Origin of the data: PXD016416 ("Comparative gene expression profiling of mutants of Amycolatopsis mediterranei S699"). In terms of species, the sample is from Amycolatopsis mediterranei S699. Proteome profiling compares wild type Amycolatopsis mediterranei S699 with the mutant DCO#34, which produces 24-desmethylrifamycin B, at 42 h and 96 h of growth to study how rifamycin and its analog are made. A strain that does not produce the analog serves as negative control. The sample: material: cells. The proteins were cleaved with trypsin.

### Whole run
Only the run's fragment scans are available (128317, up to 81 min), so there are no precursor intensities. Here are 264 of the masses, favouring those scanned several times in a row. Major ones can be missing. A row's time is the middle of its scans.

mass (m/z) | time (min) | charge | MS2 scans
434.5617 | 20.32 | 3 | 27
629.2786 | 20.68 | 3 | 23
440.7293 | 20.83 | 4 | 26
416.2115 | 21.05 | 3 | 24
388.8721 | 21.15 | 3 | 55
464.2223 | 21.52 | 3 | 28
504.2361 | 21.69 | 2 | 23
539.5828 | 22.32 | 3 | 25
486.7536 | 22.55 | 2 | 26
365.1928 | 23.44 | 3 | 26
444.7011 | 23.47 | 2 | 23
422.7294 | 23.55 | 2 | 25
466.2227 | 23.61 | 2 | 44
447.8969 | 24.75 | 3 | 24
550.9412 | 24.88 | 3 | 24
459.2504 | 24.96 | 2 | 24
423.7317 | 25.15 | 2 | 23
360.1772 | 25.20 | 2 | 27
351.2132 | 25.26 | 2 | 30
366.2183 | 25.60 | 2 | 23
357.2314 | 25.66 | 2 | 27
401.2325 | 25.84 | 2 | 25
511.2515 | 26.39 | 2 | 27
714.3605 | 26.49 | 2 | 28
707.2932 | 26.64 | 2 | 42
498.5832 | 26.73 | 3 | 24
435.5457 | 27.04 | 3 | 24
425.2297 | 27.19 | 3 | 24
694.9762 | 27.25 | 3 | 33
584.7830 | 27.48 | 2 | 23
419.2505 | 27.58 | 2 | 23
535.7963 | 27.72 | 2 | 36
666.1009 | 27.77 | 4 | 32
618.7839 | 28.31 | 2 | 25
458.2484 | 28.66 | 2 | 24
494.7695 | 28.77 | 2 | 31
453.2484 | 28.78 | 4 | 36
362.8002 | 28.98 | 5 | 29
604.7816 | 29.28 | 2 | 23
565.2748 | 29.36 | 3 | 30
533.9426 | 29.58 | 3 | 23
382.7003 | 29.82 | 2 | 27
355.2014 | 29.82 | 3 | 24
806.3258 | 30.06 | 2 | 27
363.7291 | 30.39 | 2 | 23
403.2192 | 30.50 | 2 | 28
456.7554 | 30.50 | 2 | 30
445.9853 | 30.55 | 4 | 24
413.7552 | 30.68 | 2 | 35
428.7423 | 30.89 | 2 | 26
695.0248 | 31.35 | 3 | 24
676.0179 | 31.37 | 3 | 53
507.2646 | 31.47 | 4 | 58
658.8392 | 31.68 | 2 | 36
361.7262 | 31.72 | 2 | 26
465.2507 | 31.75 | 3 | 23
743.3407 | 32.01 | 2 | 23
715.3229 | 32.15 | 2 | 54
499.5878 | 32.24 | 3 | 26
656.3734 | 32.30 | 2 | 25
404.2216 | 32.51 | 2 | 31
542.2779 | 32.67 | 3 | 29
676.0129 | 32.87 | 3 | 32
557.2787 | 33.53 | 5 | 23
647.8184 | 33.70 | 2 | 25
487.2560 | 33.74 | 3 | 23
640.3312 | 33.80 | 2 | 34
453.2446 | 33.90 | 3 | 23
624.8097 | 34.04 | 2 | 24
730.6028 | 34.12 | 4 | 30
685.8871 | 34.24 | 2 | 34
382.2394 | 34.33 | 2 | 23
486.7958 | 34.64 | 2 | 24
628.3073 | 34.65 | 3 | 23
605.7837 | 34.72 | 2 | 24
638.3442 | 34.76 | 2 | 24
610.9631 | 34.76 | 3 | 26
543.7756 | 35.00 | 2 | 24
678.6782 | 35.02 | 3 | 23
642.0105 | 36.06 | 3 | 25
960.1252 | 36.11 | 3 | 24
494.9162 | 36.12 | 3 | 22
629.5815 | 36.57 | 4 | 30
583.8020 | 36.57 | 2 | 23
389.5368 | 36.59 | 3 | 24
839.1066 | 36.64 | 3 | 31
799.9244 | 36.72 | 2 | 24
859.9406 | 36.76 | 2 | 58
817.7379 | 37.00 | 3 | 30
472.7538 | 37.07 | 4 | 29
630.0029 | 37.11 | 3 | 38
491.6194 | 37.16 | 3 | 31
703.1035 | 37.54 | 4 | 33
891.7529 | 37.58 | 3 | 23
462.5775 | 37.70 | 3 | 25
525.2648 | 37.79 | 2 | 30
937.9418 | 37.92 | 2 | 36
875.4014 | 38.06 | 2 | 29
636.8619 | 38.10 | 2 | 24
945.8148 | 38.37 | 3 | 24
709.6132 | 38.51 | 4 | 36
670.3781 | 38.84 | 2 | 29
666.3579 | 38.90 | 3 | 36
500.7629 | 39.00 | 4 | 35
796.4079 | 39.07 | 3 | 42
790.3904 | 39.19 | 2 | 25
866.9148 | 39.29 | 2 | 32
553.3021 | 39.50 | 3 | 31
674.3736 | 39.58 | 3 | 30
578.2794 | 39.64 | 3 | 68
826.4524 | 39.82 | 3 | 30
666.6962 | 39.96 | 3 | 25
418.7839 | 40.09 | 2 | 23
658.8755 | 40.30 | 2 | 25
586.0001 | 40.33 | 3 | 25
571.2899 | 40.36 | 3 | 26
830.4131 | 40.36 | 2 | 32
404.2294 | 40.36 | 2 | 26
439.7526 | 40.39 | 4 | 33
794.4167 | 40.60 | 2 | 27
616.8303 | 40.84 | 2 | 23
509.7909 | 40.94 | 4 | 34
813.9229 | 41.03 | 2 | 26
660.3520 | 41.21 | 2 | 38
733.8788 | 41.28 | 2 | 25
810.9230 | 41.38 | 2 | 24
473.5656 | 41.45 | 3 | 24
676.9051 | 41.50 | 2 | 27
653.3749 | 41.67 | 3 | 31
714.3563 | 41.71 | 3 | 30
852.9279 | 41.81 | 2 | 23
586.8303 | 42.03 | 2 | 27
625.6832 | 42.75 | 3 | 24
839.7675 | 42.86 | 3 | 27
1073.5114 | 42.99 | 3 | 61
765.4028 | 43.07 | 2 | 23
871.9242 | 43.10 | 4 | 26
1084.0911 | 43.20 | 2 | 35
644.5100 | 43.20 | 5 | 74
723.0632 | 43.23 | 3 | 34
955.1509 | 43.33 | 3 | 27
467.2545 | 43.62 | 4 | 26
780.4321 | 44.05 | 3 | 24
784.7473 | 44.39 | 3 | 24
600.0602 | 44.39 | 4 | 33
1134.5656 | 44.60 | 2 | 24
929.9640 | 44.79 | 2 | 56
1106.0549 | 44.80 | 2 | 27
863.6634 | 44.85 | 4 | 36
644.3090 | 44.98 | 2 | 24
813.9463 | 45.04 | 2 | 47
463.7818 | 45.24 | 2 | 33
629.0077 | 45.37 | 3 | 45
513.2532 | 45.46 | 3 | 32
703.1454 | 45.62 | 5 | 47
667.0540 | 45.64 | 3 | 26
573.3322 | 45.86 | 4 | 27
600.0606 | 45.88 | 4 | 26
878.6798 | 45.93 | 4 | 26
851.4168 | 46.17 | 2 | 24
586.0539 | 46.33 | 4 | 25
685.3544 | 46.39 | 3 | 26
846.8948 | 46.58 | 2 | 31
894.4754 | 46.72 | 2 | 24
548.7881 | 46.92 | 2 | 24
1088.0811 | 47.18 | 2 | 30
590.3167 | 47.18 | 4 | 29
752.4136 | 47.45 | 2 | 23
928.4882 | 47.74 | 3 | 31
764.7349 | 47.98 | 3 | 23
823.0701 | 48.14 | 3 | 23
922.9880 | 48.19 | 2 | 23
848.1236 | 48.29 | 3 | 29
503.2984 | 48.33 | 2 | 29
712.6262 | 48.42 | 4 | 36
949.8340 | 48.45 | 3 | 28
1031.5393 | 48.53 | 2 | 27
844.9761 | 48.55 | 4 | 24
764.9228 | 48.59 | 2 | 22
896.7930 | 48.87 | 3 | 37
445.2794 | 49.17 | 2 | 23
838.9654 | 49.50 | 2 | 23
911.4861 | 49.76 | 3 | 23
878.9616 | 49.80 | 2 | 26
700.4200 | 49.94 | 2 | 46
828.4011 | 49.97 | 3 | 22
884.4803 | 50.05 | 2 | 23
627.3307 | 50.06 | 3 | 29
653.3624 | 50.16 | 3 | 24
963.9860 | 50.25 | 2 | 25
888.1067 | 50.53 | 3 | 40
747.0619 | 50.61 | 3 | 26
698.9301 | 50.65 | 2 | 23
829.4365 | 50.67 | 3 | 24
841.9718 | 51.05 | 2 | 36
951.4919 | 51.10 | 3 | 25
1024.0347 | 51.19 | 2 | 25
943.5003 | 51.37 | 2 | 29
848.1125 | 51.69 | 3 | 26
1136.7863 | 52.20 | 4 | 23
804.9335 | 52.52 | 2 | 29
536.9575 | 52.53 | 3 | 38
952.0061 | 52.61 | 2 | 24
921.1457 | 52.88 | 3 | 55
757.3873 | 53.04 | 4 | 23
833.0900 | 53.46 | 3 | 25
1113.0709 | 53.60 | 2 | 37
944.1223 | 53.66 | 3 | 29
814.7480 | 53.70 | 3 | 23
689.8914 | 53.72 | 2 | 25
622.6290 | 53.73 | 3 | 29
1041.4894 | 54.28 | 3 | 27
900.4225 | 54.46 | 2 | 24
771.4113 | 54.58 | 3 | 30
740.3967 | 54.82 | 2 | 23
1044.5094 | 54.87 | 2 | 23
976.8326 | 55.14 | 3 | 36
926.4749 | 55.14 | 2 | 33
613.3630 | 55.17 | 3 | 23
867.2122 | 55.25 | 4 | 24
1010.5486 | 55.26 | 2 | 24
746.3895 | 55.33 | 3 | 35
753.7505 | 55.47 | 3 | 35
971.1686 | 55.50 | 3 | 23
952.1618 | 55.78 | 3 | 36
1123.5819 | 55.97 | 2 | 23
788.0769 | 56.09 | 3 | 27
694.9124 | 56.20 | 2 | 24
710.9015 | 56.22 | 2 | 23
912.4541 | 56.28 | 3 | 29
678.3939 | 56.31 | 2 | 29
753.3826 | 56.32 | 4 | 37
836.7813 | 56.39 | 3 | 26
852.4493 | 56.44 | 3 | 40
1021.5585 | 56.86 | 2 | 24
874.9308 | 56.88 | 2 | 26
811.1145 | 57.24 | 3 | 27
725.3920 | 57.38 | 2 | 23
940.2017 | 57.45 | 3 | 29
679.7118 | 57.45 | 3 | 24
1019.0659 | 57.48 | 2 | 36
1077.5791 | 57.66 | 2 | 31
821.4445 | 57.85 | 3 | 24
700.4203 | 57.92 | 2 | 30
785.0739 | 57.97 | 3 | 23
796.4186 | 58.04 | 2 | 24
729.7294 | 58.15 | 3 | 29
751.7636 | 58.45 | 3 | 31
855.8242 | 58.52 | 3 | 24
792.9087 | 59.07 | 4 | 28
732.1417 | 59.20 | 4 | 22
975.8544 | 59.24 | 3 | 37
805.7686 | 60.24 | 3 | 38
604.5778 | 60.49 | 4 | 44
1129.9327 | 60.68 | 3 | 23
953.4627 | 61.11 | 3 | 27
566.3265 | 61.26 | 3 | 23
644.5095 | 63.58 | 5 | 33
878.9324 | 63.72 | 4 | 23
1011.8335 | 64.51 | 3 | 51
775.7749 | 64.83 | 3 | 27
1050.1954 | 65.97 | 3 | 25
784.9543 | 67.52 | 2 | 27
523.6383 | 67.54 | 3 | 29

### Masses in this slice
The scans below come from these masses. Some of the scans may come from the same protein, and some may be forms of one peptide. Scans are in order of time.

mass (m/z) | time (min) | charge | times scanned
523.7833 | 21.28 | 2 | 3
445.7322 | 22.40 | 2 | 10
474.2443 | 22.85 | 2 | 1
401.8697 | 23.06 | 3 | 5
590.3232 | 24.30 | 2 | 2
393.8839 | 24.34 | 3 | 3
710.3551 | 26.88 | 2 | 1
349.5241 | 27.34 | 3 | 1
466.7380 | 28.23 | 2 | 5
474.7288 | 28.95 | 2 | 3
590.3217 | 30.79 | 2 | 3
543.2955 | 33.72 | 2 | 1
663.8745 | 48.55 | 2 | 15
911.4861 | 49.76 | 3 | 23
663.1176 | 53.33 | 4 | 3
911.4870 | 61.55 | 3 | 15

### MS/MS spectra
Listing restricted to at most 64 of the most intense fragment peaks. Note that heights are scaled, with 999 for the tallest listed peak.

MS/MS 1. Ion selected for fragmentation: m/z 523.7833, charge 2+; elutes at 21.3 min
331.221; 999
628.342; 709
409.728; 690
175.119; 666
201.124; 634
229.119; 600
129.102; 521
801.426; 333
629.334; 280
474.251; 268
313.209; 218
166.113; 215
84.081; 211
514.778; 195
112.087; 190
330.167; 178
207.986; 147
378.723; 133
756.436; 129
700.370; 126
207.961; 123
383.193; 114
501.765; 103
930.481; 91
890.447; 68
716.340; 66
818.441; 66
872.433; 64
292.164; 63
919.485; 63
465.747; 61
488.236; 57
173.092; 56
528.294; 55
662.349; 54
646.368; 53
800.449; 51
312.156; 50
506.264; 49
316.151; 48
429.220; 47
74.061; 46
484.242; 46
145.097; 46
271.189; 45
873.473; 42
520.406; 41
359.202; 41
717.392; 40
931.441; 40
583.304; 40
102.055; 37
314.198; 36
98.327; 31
Putative peptide: VETATVDRR
Match confidence: 0.99
Peak labels: y2 at 331.221; y5-18 at 628.342; y7^2 at 409.728; y1 at 175.119; a2 at 201.124; b2 at 229.119; y7-17 at 801.426; y5-17 at 629.334; y8^2 at 474.251; y2-18 at 313.209; precursor-18^2 at 514.778; imm. R-17 at 112.087; b3 at 330.167; y6-17 at 700.370; b4-18 at 383.193; y8-17 at 930.481; b7 at 716.340; y7 at 818.441; b8 at 872.433; internal TA at 173.092; y4-17 at 528.294; y5 at 646.368; y7-18 at 800.449; b3-18 at 312.156; internal TVD at 316.151; y3-17 at 429.220; imm. T at 74.061; b5-18 at 484.242; internal TA-28 at 145.097; y6^2 at 359.202; y6 at 717.392; b6-18 at 583.304; imm. E at 102.055; y2-17 at 314.198

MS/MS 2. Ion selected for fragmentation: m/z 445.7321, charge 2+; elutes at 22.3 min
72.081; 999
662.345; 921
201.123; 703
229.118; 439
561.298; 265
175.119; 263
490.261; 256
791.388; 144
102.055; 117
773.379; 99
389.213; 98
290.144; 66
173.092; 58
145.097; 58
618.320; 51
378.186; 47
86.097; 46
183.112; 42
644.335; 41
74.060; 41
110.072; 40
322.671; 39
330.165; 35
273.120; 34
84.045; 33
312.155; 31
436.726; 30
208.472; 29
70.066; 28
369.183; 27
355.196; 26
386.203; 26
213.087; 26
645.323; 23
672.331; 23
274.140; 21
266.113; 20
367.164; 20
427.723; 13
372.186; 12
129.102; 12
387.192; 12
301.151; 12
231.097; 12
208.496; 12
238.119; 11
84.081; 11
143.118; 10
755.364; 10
Compared with scan 1, the neutral mass is about 156.10 Da lighter. Shared peaks include scan 1's b2, b3 and y1. Shifted by that mass: scan 1's y5 to 490.261 (y4 here), y6 to 561.298 (y5 here), y7 to 662.345 (y6 here).
Putative peptide: VETATVDR
Match confidence: 0.99
Peak labels: imm. V at 72.081; y6 at 662.345; a2 at 201.123; b2 at 229.118; y5 at 561.298; y1 at 175.119; y4 at 490.261; y7 at 791.388; imm. E at 102.055; y7-18 at 773.379; y3 at 389.213; y2 at 290.144; internal TA at 173.092; internal TA-28 at 145.097; y6-18 at 644.335; imm. T at 74.060; y6-18^2 at 322.671; b3 at 330.165; y2-17 at 273.120; imm. E-18 at 84.045; b3-18 at 312.155; precursor-18^2 at 436.726; internal ET-18 at 213.087; y6-17 at 645.323; internal TAT at 274.140; y3-17 at 372.186; y7-18^2 at 387.192; internal ET at 231.097

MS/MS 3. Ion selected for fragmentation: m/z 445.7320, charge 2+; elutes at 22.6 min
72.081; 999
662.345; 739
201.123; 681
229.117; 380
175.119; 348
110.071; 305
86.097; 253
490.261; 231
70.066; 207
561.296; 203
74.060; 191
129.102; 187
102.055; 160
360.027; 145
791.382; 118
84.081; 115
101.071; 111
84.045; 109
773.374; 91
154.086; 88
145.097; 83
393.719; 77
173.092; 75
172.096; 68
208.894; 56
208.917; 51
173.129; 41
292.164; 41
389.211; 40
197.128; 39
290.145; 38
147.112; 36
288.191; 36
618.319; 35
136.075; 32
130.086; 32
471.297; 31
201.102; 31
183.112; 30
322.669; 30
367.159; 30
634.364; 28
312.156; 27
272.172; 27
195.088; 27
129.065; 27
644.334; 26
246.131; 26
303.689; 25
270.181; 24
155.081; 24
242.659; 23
Same precursor as scan 2 and at about the same time. The peaks in common include scan 2's b2, y1, y2, y3, y4, y5, y6 and y7.
Putative peptide: VETATVDR
Match confidence: 0.99
Peak labels: imm. V at 72.081; y6 at 662.345; a2 at 201.123; b2 at 229.117; y1 at 175.119; y4 at 490.261; y5 at 561.296; imm. T at 74.060; imm. E at 102.055; y7 at 791.382; imm. E-18 at 84.045; y7-18 at 773.374; internal TA-28 at 145.097; internal TA at 173.092; y3 at 389.211; y2 at 290.145; y6-18^2 at 322.669; b3-18 at 312.156; y6-18 at 644.334; internal TA-18 at 155.081

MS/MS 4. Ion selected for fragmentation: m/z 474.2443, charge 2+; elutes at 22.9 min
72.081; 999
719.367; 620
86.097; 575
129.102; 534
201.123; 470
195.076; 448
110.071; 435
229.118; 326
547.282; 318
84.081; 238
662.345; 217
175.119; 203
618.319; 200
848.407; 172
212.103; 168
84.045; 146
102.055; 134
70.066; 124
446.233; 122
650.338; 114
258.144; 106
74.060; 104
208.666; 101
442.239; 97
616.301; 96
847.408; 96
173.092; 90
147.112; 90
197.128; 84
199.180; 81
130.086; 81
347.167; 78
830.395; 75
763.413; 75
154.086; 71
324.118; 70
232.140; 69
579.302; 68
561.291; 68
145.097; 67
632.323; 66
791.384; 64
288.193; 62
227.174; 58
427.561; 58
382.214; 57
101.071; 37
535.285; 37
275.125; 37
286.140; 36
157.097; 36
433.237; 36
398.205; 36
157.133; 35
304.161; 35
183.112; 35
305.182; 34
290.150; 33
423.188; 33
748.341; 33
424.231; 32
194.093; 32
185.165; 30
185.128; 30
Compared with scan 2, this peptide measures about 57.02 Da heavier. Recurring here: that scan's b2 and y1. Shifted by that mass: that scan's y2 to 347.167, y3 to 446.233, y4 to 547.282, y5 to 618.319, y6 to 719.367.
Putative peptide: VETATVD[Carbamidomethyl]R
Match confidence: 0.75
Peak labels: imm. V at 72.081; y6 at 719.367; a2 at 201.123; b2 at 229.118; y4 at 547.282; y1 at 175.119; y5 at 618.319; y7 at 848.407; imm. E-18 at 84.045; imm. E at 102.055; y3 at 446.233; imm. T at 74.060; y2 at 347.167; y7-18 at 830.395

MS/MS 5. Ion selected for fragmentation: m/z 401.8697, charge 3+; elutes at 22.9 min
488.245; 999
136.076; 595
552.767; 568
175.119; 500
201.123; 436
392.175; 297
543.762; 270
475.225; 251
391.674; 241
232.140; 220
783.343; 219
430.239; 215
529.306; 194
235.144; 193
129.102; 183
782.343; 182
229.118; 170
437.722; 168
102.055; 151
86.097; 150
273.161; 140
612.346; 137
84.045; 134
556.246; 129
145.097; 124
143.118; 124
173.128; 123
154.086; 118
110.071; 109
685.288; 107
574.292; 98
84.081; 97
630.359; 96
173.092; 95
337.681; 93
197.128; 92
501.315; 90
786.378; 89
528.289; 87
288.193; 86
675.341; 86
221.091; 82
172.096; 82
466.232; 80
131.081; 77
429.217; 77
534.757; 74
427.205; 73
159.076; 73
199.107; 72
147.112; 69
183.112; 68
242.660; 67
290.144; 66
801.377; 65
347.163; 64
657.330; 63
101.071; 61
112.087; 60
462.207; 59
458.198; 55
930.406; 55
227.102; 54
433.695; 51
Putative peptide: VETAEEVRDR
Match confidence: 0.99
Peak labels: y8^2 at 488.245; y9^2 at 552.767; y1 at 175.119; a2 at 201.123; y9-18^2 at 543.762; b2 at 229.118; y7^2 at 437.722; imm. E at 102.055; y4^2 at 273.161; imm. E-18 at 84.045; y5^2 at 337.681; y6-17 at 786.378; y4-17 at 528.289; y3-17 at 429.217; y2 at 290.144; y5-17 at 657.330; imm. R-17 at 112.087
Probably mixed in: RTTAVTVQDGR, 3+, precursor 401.89. Ions: y2 at 232.140; b4 at 430.239; y4 at 475.225; b5 at 529.306; y5 at 574.292; b6 at 630.359; y6 at 675.341

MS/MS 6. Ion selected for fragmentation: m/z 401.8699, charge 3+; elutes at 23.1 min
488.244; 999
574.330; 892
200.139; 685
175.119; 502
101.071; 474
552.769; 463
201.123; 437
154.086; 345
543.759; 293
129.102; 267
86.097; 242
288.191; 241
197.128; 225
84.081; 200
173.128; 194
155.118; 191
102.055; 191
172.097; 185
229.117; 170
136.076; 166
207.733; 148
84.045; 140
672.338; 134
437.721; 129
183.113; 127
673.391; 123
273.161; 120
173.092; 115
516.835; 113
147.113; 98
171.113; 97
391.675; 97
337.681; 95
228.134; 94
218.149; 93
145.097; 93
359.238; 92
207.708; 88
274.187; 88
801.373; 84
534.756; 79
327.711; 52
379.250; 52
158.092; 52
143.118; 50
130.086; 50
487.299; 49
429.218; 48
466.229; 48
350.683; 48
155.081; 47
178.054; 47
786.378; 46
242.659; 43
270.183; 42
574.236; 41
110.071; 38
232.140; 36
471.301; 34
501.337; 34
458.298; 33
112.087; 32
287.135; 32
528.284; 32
The same precursor as scan 5 and at about the same time. Recurring here: scan 5's b2, y1, y4^2, y5^2, y7^2, y8^2 and y9^2.
Putative peptide: VETAEEVRDR
Match confidence: 0.99
Peak labels: y8^2 at 488.244; y1 at 175.119; y9^2 at 552.769; a2 at 201.123; y9-18^2 at 543.759; imm. E at 102.055; b2 at 229.117; imm. E-18 at 84.045; y7^2 at 437.721; y4^2 at 273.161; y5^2 at 337.681; y1-17 at 158.092; y3-17 at 429.218; y6-17 at 786.378; imm. R-17 at 112.087; y4-17 at 528.284

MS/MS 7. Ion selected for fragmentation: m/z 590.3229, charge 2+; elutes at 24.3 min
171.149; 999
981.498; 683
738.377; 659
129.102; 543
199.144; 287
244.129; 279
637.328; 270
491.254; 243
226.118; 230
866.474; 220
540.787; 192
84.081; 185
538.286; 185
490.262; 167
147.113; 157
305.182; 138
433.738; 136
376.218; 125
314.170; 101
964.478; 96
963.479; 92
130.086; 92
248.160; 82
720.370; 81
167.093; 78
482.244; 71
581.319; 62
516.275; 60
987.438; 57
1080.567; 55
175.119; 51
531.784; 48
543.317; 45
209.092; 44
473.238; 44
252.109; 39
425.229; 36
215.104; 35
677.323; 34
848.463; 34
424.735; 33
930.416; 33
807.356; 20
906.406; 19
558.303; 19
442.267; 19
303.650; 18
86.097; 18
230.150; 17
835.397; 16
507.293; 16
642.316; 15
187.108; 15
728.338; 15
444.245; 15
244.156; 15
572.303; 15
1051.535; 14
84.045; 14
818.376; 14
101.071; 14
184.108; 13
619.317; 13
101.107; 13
Putative peptide: VVDKTFNAGTK
Match confidence: 0.99
Peak labels: a2 at 171.149; y9 at 981.498; y7 at 738.377; y1-18 at 129.102; b2 at 199.144; internal DK at 244.129; y6 at 637.328; y9^2 at 491.254; y8 at 866.474; y10^2 at 540.787; imm. K-17 at 84.081; y5 at 490.262; y1 at 147.113; y3 at 305.182; y8^2 at 433.738; y4 at 376.218; b3 at 314.170; y9-17 at 964.478; y9-18 at 963.479; y1-17 at 130.086; y2 at 248.160; y7-18 at 720.370; y9-18^2 at 482.244; precursor-18^2 at 581.319; y10 at 1080.567; y10-18^2 at 531.784; b5 at 543.317; y5-17 at 473.238; y8-17^2 at 425.229; internal VD at 215.104; y8-18 at 848.463; y8-18^2 at 424.735; b4 at 442.267; y2-18 at 230.150; internal VD-28 at 187.108; internal VDKT at 444.245; y6-18 at 619.317; imm. K at 101.107

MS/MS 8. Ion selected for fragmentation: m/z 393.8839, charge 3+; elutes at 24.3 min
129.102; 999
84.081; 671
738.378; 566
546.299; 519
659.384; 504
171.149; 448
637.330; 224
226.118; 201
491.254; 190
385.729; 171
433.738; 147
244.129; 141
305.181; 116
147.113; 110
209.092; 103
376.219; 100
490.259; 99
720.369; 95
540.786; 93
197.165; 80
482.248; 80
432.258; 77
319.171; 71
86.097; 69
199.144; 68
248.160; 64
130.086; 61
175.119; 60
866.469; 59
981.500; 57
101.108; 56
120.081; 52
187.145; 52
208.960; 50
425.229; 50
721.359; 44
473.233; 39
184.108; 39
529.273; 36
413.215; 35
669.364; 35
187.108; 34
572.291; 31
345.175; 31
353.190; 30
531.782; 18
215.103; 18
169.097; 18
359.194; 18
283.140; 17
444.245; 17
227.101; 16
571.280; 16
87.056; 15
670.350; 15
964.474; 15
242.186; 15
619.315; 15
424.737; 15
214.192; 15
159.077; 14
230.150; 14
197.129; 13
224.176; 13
Same neutral mass as scan 7, at another charge and at about the same time. Shared peaks include scan 7's y5, y6, y7, y8, y8^2, y9, y9^2 and y10^2.
Putative peptide: VVDKTFNAGTK
Match confidence: 0.99
Peak labels: y1-18 at 129.102; imm. K-17 at 84.081; y7 at 738.378; a2 at 171.149; y6 at 637.330; y9^2 at 491.254; y8^2 at 433.738; internal DK at 244.129; y3 at 305.181; y1 at 147.113; y4 at 376.219; y5 at 490.259; y7-18 at 720.369; y10^2 at 540.786; y9-18^2 at 482.248; y6^2 at 319.171; b2 at 199.144; y2 at 248.160; y1-17 at 130.086; y8 at 866.469; y9 at 981.500; imm. K at 101.108; imm. F at 120.081; y8-17^2 at 425.229; y7-17 at 721.359; y5-17 at 473.233; internal VD-28 at 187.108; internal DKT at 345.175; y10-18^2 at 531.782; internal VD at 215.103; y4-17 at 359.194; internal VDKT at 444.245; imm. N at 87.056; y9-17 at 964.474; y6-18 at 619.315; y8-18^2 at 424.737; internal GT at 159.077; y2-18 at 230.150

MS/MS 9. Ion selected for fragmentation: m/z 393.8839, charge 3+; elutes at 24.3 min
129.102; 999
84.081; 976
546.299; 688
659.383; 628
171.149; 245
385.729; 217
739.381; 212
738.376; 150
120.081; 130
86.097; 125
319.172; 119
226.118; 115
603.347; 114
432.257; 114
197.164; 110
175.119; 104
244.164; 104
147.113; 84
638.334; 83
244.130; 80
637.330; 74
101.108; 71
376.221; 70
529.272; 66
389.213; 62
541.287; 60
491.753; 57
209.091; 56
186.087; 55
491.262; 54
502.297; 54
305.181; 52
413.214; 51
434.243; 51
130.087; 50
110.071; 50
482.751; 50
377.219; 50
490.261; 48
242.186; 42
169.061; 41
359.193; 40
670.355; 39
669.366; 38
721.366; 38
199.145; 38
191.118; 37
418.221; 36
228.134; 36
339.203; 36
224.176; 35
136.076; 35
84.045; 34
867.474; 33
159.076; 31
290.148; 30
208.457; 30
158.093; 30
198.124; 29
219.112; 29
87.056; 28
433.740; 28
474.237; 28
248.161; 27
Same precursor as scan 8 and at about the same time. Shared peaks include that scan's y2, y3, y4, y5, y6, y6^2, y7 and y8^2.
Putative peptide: VVDKTFNAGTK
Match confidence: 0.99
Peak labels: y1-18 at 129.102; imm. K-17 at 84.081; a2 at 171.149; y7 at 738.376; imm. F at 120.081; y6^2 at 319.172; y1 at 147.113; y6 at 637.330; imm. K at 101.108; y4 at 376.221; y3 at 305.181; y1-17 at 130.087; y5 at 490.261; y4-17 at 359.193; b2 at 199.145; imm. N at 87.056; y8^2 at 433.740; y2 at 248.161

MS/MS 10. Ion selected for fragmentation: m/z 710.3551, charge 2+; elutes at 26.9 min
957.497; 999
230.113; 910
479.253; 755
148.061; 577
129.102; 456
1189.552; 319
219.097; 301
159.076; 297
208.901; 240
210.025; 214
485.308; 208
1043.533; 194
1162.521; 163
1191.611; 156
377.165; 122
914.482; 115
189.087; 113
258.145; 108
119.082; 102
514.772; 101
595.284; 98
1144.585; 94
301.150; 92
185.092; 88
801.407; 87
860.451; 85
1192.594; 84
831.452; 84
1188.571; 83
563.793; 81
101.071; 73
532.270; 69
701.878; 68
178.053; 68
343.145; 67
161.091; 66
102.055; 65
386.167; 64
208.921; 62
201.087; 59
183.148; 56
Putative peptide: STGGTKPATLETGAE
Match confidence: 0.99
Peak labels: internal TGA at 230.113; y1 at 148.061; y2 at 219.097; b11 at 1043.533; y4 at 377.165; b10 at 914.482; b2 at 189.087; b12 at 1144.585; b9 at 801.407; b12-18^2 at 563.793; b6 at 532.270; a2 at 161.091; imm. E at 102.055; b5-18 at 386.167; y2-18 at 201.087

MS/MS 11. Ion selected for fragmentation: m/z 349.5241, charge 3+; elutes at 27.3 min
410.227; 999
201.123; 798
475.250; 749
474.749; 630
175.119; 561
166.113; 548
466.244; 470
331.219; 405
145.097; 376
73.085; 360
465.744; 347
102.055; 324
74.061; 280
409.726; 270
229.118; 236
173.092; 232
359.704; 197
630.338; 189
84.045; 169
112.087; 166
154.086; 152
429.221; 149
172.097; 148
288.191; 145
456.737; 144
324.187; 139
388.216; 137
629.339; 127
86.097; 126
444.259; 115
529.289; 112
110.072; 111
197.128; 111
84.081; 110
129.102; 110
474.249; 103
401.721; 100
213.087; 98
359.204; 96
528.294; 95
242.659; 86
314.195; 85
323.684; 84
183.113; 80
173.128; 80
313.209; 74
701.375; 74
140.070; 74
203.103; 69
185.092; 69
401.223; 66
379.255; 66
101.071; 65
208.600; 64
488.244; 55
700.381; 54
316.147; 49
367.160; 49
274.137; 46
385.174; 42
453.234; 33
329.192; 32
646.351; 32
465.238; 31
The same neutral mass as scan 1, at another charge, but 6 min later. Shared peaks include that scan's b2, y1, y2, y6^2, y7^2 and y8^2.
Putative peptide: VETATVDRR
Match confidence: 0.99
Peak labels: a2 at 201.123; y1 at 175.119; y2^2 at 166.113; y2 at 331.219; imm. E at 102.055; imm. T at 74.061; y7^2 at 409.726; b2 at 229.118; imm. E-18 at 84.045; imm. R-17 at 112.087; y3-17 at 429.221; y5-17 at 629.339; y8^2 at 474.249; y6^2 at 359.204; y2-17 at 314.195; y5^2 at 323.684; y2-18 at 313.209; internal TVD at 316.147; internal TAT at 274.137; y8-18^2 at 465.238

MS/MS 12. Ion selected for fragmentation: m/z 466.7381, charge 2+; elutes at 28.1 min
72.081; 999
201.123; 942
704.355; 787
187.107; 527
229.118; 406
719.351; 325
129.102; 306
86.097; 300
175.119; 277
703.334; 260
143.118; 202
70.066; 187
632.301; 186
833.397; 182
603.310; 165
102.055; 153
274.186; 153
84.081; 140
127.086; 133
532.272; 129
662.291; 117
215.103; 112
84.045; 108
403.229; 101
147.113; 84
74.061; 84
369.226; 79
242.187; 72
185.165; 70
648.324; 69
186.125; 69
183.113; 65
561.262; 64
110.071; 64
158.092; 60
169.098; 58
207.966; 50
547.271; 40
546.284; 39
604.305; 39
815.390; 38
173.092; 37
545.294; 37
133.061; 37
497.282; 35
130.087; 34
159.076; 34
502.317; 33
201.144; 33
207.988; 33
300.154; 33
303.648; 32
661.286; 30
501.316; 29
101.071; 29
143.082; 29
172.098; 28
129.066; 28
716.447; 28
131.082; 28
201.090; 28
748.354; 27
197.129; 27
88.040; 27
Putative peptide: VETAEEVR
Match confidence: 0.99
Peak labels: imm. V at 72.081; a2 at 201.123; y6 at 704.355; b2 at 229.118; y1 at 175.119; y7 at 833.397; y5 at 603.310; imm. E at 102.055; y2 at 274.186; y4 at 532.272; imm. E-18 at 84.045; y3 at 403.229; imm. T at 74.061; y1-17 at 158.092; y7-18 at 815.390; internal TA at 173.092

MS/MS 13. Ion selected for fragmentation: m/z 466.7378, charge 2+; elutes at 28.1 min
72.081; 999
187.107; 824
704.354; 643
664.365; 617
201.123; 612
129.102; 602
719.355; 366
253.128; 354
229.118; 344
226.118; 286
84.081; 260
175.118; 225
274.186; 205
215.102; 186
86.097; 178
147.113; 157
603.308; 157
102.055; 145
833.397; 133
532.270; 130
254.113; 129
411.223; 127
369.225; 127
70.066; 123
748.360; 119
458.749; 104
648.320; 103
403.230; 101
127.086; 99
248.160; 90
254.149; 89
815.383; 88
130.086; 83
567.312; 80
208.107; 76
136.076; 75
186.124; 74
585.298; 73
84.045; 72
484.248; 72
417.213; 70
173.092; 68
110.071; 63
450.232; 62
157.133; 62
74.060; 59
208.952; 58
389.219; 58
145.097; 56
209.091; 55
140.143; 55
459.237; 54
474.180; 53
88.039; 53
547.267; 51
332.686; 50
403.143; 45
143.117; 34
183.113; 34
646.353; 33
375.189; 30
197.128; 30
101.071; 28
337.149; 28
Same precursor as scan 12 and at about the same time. Recurring here: that scan's b2, y1, y2, y3, y4, y5, y6 and y7.
Putative peptide: VETAEEVR
Match confidence: 0.99
Peak labels: imm. V at 72.081; y6 at 704.354; a2 at 201.123; b2 at 229.118; y1 at 175.118; y2 at 274.186; y5 at 603.308; imm. E at 102.055; y7 at 833.397; y4 at 532.270; y3 at 403.230; y7-18 at 815.383; y5-18 at 585.298; imm. E-18 at 84.045; imm. T at 74.060

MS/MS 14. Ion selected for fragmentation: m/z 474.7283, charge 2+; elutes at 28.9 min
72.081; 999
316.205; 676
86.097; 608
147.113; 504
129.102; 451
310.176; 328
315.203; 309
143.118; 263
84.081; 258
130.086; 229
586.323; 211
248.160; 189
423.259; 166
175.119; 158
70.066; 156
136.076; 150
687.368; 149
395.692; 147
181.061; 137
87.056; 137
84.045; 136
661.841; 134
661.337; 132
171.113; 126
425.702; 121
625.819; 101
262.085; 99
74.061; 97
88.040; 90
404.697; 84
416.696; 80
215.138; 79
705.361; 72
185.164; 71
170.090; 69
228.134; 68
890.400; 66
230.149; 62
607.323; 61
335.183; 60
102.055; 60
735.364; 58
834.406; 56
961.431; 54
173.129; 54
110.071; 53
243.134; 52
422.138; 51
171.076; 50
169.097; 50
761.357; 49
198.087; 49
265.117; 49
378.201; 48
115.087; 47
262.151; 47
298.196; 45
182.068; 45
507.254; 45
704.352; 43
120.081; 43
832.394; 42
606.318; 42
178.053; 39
Putative peptide: NM[Oxidation]TYLYK
Match confidence: 0.99
Peak labels: imm. L/I at 86.097; y1 at 147.113; y1-18 at 129.102; y2 at 310.176; imm. K-17 at 84.081; y1-17 at 130.086; y4 at 586.323; y3 at 423.259; imm. Y at 136.076; y5 at 687.368; a1 at 87.056; b2 at 262.085; imm. T at 74.061; y5-18^2 at 335.183; y6 at 834.406; b2-64 at 198.087; internal TYL at 378.201

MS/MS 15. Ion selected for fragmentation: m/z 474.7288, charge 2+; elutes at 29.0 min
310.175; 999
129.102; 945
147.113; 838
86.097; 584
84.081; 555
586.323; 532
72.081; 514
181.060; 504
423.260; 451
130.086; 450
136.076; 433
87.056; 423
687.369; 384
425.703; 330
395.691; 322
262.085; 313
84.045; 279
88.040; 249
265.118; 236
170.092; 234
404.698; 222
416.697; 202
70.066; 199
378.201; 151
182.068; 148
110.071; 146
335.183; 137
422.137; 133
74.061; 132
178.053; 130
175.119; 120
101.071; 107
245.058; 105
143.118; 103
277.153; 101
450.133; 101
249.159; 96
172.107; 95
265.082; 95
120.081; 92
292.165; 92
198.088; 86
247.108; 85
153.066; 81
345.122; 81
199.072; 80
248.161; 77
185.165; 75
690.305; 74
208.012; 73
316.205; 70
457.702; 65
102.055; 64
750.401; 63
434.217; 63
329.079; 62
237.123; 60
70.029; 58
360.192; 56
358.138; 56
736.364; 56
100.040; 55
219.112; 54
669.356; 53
The same precursor as scan 14 and at about the same time. Recurring here: scan 14's b2, y1, y2, y3, y4 and y5.
Putative peptide: NM[Oxidation]TYLYK
Match confidence: 0.99
Peak labels: y2 at 310.175; y1-18 at 129.102; y1 at 147.113; imm. L/I at 86.097; imm. K-17 at 84.081; y4 at 586.323; y3 at 423.260; y1-17 at 130.086; imm. Y at 136.076; a1 at 87.056; y5 at 687.369; b2 at 262.085; internal TY at 265.118; internal TYL at 378.201; y5-18^2 at 335.183; imm. T at 74.061; b2-17 at 245.058; internal YL at 277.153; internal YL-28 at 249.159; y2-18 at 292.165; b2-64 at 198.088; internal TY-18 at 247.108; b3-18 at 345.122; internal TY-28 at 237.123; internal TYL-18 at 360.192; y5-18 at 669.356

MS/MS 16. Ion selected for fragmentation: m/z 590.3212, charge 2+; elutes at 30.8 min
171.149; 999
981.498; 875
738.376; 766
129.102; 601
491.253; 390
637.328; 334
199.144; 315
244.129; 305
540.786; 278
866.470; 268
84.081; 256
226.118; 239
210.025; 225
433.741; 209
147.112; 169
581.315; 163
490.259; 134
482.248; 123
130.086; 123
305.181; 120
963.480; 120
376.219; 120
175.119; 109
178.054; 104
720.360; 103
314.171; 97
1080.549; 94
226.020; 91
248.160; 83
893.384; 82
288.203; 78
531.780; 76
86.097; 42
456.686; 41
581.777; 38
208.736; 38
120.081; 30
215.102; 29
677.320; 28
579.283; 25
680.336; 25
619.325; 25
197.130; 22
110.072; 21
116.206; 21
Same neutral mass as scan 8, at another charge, but 6 min later. The peaks in common include scan 8's y5, y6, y7, y8, y8^2, y9, y9^2 and y10^2.
Putative peptide: VVDKTFNAGTK
Match confidence: 0.99
Peak labels: a2 at 171.149; y9 at 981.498; y7 at 738.376; y1-18 at 129.102; y9^2 at 491.253; y6 at 637.328; b2 at 199.144; internal DK at 244.129; y10^2 at 540.786; y8 at 866.470; imm. K-17 at 84.081; y8^2 at 433.741; y1 at 147.112; precursor-18^2 at 581.315; y5 at 490.259; y9-18^2 at 482.248; y1-17 at 130.086; y3 at 305.181; y9-18 at 963.480; y4 at 376.219; y7-18 at 720.360; b3 at 314.171; y2 at 248.160; y10-18^2 at 531.780; imm. F at 120.081; internal VD at 215.102; y6-18 at 619.325

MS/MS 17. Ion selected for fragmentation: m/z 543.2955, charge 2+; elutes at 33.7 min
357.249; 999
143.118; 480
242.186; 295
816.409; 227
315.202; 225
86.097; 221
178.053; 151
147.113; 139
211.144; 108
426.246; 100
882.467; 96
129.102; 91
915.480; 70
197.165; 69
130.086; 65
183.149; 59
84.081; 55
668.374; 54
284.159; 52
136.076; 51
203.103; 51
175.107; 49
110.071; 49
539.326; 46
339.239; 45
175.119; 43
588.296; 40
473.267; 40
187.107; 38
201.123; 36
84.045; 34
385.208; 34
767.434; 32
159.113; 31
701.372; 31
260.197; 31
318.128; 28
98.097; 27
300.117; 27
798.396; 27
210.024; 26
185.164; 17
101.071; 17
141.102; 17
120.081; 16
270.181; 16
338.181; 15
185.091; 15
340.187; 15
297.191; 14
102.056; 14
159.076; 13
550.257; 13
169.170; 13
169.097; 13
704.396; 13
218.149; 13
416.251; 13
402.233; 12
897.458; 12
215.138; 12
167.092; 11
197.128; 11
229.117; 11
Putative peptide: unidentified

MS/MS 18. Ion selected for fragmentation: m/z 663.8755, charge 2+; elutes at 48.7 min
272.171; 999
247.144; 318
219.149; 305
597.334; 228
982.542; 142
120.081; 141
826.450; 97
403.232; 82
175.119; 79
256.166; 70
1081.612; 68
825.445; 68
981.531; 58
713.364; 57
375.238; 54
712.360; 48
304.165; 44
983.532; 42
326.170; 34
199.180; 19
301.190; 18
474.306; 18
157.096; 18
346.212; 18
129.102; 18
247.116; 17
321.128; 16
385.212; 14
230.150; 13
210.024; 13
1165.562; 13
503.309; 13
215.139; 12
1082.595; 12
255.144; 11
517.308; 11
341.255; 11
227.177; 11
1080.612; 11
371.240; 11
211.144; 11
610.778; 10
Putative peptide: VFVGVIDPIDPR
Match confidence: 0.99
Peak labels: y2 at 272.171; b2 at 247.144; a2 at 219.149; y5 at 597.334; imm. F at 120.081; b4 at 403.232; y1 at 175.119; internal VGV at 256.166; y7 at 825.445; y9 at 981.531; a4 at 375.238; y6 at 712.360; internal FVG at 304.165; internal IDP at 326.170; internal VG at 157.096; b3 at 346.212; internal VG-28 at 129.102; y2-17 at 255.144; y10 at 1080.612; internal PI at 211.144

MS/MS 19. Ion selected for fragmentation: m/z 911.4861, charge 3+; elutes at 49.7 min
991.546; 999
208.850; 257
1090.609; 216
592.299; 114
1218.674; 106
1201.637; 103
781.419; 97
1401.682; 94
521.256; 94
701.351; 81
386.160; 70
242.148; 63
Putative peptide: STGGTKPATLETGAEIQVPLFLSTGEK
Match confidence: 0.60
Peak labels: y9 at 991.546; y10 at 1090.609; b13-18^2 at 592.299; y11 at 1218.674; y11-17 at 1201.637; y7 at 781.419; b15 at 1401.682; y5 at 521.256; b15^2 at 701.351; b5-18 at 386.160; internal IQ at 242.148

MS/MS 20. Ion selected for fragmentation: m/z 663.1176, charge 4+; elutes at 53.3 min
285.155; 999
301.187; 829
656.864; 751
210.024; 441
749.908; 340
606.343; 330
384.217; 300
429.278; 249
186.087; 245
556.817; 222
Putative peptide: NGLVLNLEGQLWTVTAFQHVKPGK
Match confidence: 0.90
Peak labels: b3 at 285.155; y3 at 301.187; y12^2 at 656.864; y13^2 at 749.908; y11^2 at 606.343; b4 at 384.217; y4 at 429.278; internal GQ at 186.087; y10^2 at 556.817

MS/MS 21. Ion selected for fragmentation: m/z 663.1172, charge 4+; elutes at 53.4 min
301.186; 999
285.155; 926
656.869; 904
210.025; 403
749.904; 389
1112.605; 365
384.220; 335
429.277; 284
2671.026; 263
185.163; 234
The same precursor as scan 20 and at about the same time. Recurring here: that scan's b3, b4, y3, y4, y12^2 and y13^2.
Putative peptide: NGLVLNLEGQLWTVTAFQHVKPGK
Match confidence: 0.90
Peak labels: y3 at 301.186; b3 at 285.155; y12^2 at 656.869; y13^2 at 749.904; y10 at 1112.605; b4 at 384.220; y4 at 429.277

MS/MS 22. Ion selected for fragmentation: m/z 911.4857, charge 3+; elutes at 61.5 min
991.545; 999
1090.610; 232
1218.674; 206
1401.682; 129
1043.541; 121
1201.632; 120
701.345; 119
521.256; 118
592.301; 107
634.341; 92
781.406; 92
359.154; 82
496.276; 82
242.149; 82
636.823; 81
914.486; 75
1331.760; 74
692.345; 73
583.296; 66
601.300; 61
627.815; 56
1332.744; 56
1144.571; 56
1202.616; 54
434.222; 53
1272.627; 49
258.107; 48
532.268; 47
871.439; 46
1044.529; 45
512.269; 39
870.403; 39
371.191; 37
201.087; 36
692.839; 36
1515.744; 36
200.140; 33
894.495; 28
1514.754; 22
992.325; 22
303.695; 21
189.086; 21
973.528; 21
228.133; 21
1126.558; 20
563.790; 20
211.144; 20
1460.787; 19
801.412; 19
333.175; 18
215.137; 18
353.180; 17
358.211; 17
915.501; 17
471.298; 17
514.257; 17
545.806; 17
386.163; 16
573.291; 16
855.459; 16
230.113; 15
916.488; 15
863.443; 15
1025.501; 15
Compared with scan 10, the neutral mass is about 1312.74 Da heavier. Shared peaks include scan 10's b2, b6, b9, b10, b11 and b12. Shifted by that mass: that scan's y1 to 1460.787 (y13 here).
Putative peptide: STGGTKPATLETGAEIQVPLFLSTGEK
Match confidence: 0.99
Peak labels: y9 at 991.545; y10 at 1090.610; y11 at 1218.674; b15 at 1401.682; b11 at 1043.541; y11-17 at 1201.632; b15^2 at 701.345; y5 at 521.256; b13-18^2 at 592.301; y6 at 634.341; y7 at 781.406; internal ETGA at 359.154; y9^2 at 496.276; internal IQ at 242.149; b14^2 at 636.823; b10 at 914.486; y12 at 1331.760; b15-18^2 at 692.345; b13^2 at 601.300; b14-18^2 at 627.815; b12 at 1144.571; y4 at 434.222; b14 at 1272.627; internal GAE at 258.107; b6 at 532.268; b18^2 at 871.439; internal PATLE at 512.269; internal EIQ at 371.191; internal AE at 201.087; b15-17^2 at 692.839; b16 iso1 at 1515.744; internal QV-28 at 200.140; y8 at 894.495; b16 at 1514.754; b2 at 189.086; y9-18 at 973.528; internal QV at 228.133; b12-18 at 1126.558; b12-18^2 at 563.790; internal PL at 211.144; y13 at 1460.787; b9 at 801.412; y3 at 333.175; internal TL at 215.137; internal EIQ-18 at 353.180; internal PLF at 358.211; internal PLFL at 471.298; b6-18 at 514.257; y10^2 at 545.806; b5-18 at 386.163; internal TGA at 230.113

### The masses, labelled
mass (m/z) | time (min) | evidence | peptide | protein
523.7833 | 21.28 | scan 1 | VETATVDRR | efp
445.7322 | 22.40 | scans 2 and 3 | VETATVDR | efp
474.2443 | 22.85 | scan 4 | VETATVD[Carbamidomethyl]R (uncertain) | efp, if the peptide is right
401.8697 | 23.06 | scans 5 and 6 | VETAEEVRDR | 5-methyltetrahydropteroyltriglutamate-homocysteine S-methyltransferase (A0A9R0P042)
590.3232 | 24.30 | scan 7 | VVDKTFNAGTK | efp
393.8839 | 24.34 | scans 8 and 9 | VVDKTFNAGTK | efp
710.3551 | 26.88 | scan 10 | STGGTKPATLETGAE | efp
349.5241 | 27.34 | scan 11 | VETATVDRR | efp
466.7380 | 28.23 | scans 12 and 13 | VETAEEVR | 5-methyltetrahydropteroyltriglutamate-homocysteine S-methyltransferase (A0A9R0P042)
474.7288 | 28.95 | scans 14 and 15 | NM[Oxidation]TYLYK | efp
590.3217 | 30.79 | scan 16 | VVDKTFNAGTK | efp
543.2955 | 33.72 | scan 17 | not assigned | -
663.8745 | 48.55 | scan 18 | VFVGVIDPIDPR | 5-methyltetrahydropteroyltriglutamate-homocysteine S-methyltransferase (A0A9R0P042)
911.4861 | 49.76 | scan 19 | STGGTKPATLETGAEIQVPLFLSTGEK (uncertain) | efp, if the peptide is right
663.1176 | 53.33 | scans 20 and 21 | NGLVLNLEGQLWTVTAFQHVKPGK | efp
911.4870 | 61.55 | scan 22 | STGGTKPATLETGAEIQVPLFLSTGEK | efp

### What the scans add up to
- Scans 1, 2, 3, 7, 8, 9, 10, 11, 14, 15, 16, 20, 21 and 22: 7 peptides of Elongation factor P (efp, A0A9R0NVF0). These scans cover residues 9-32, 49-75 and 145-171 of its 187 residues. Scans 4 and 19 may belong here too.
- Scans 5, 6, 12, 13 and 18: 3 peptides of 5-methyltetrahydropteroyltriglutamate-homocysteine S-methyltransferase (RAM_26780, A0A9R0P042). These scans cover residues 278-299 of its 353 residues.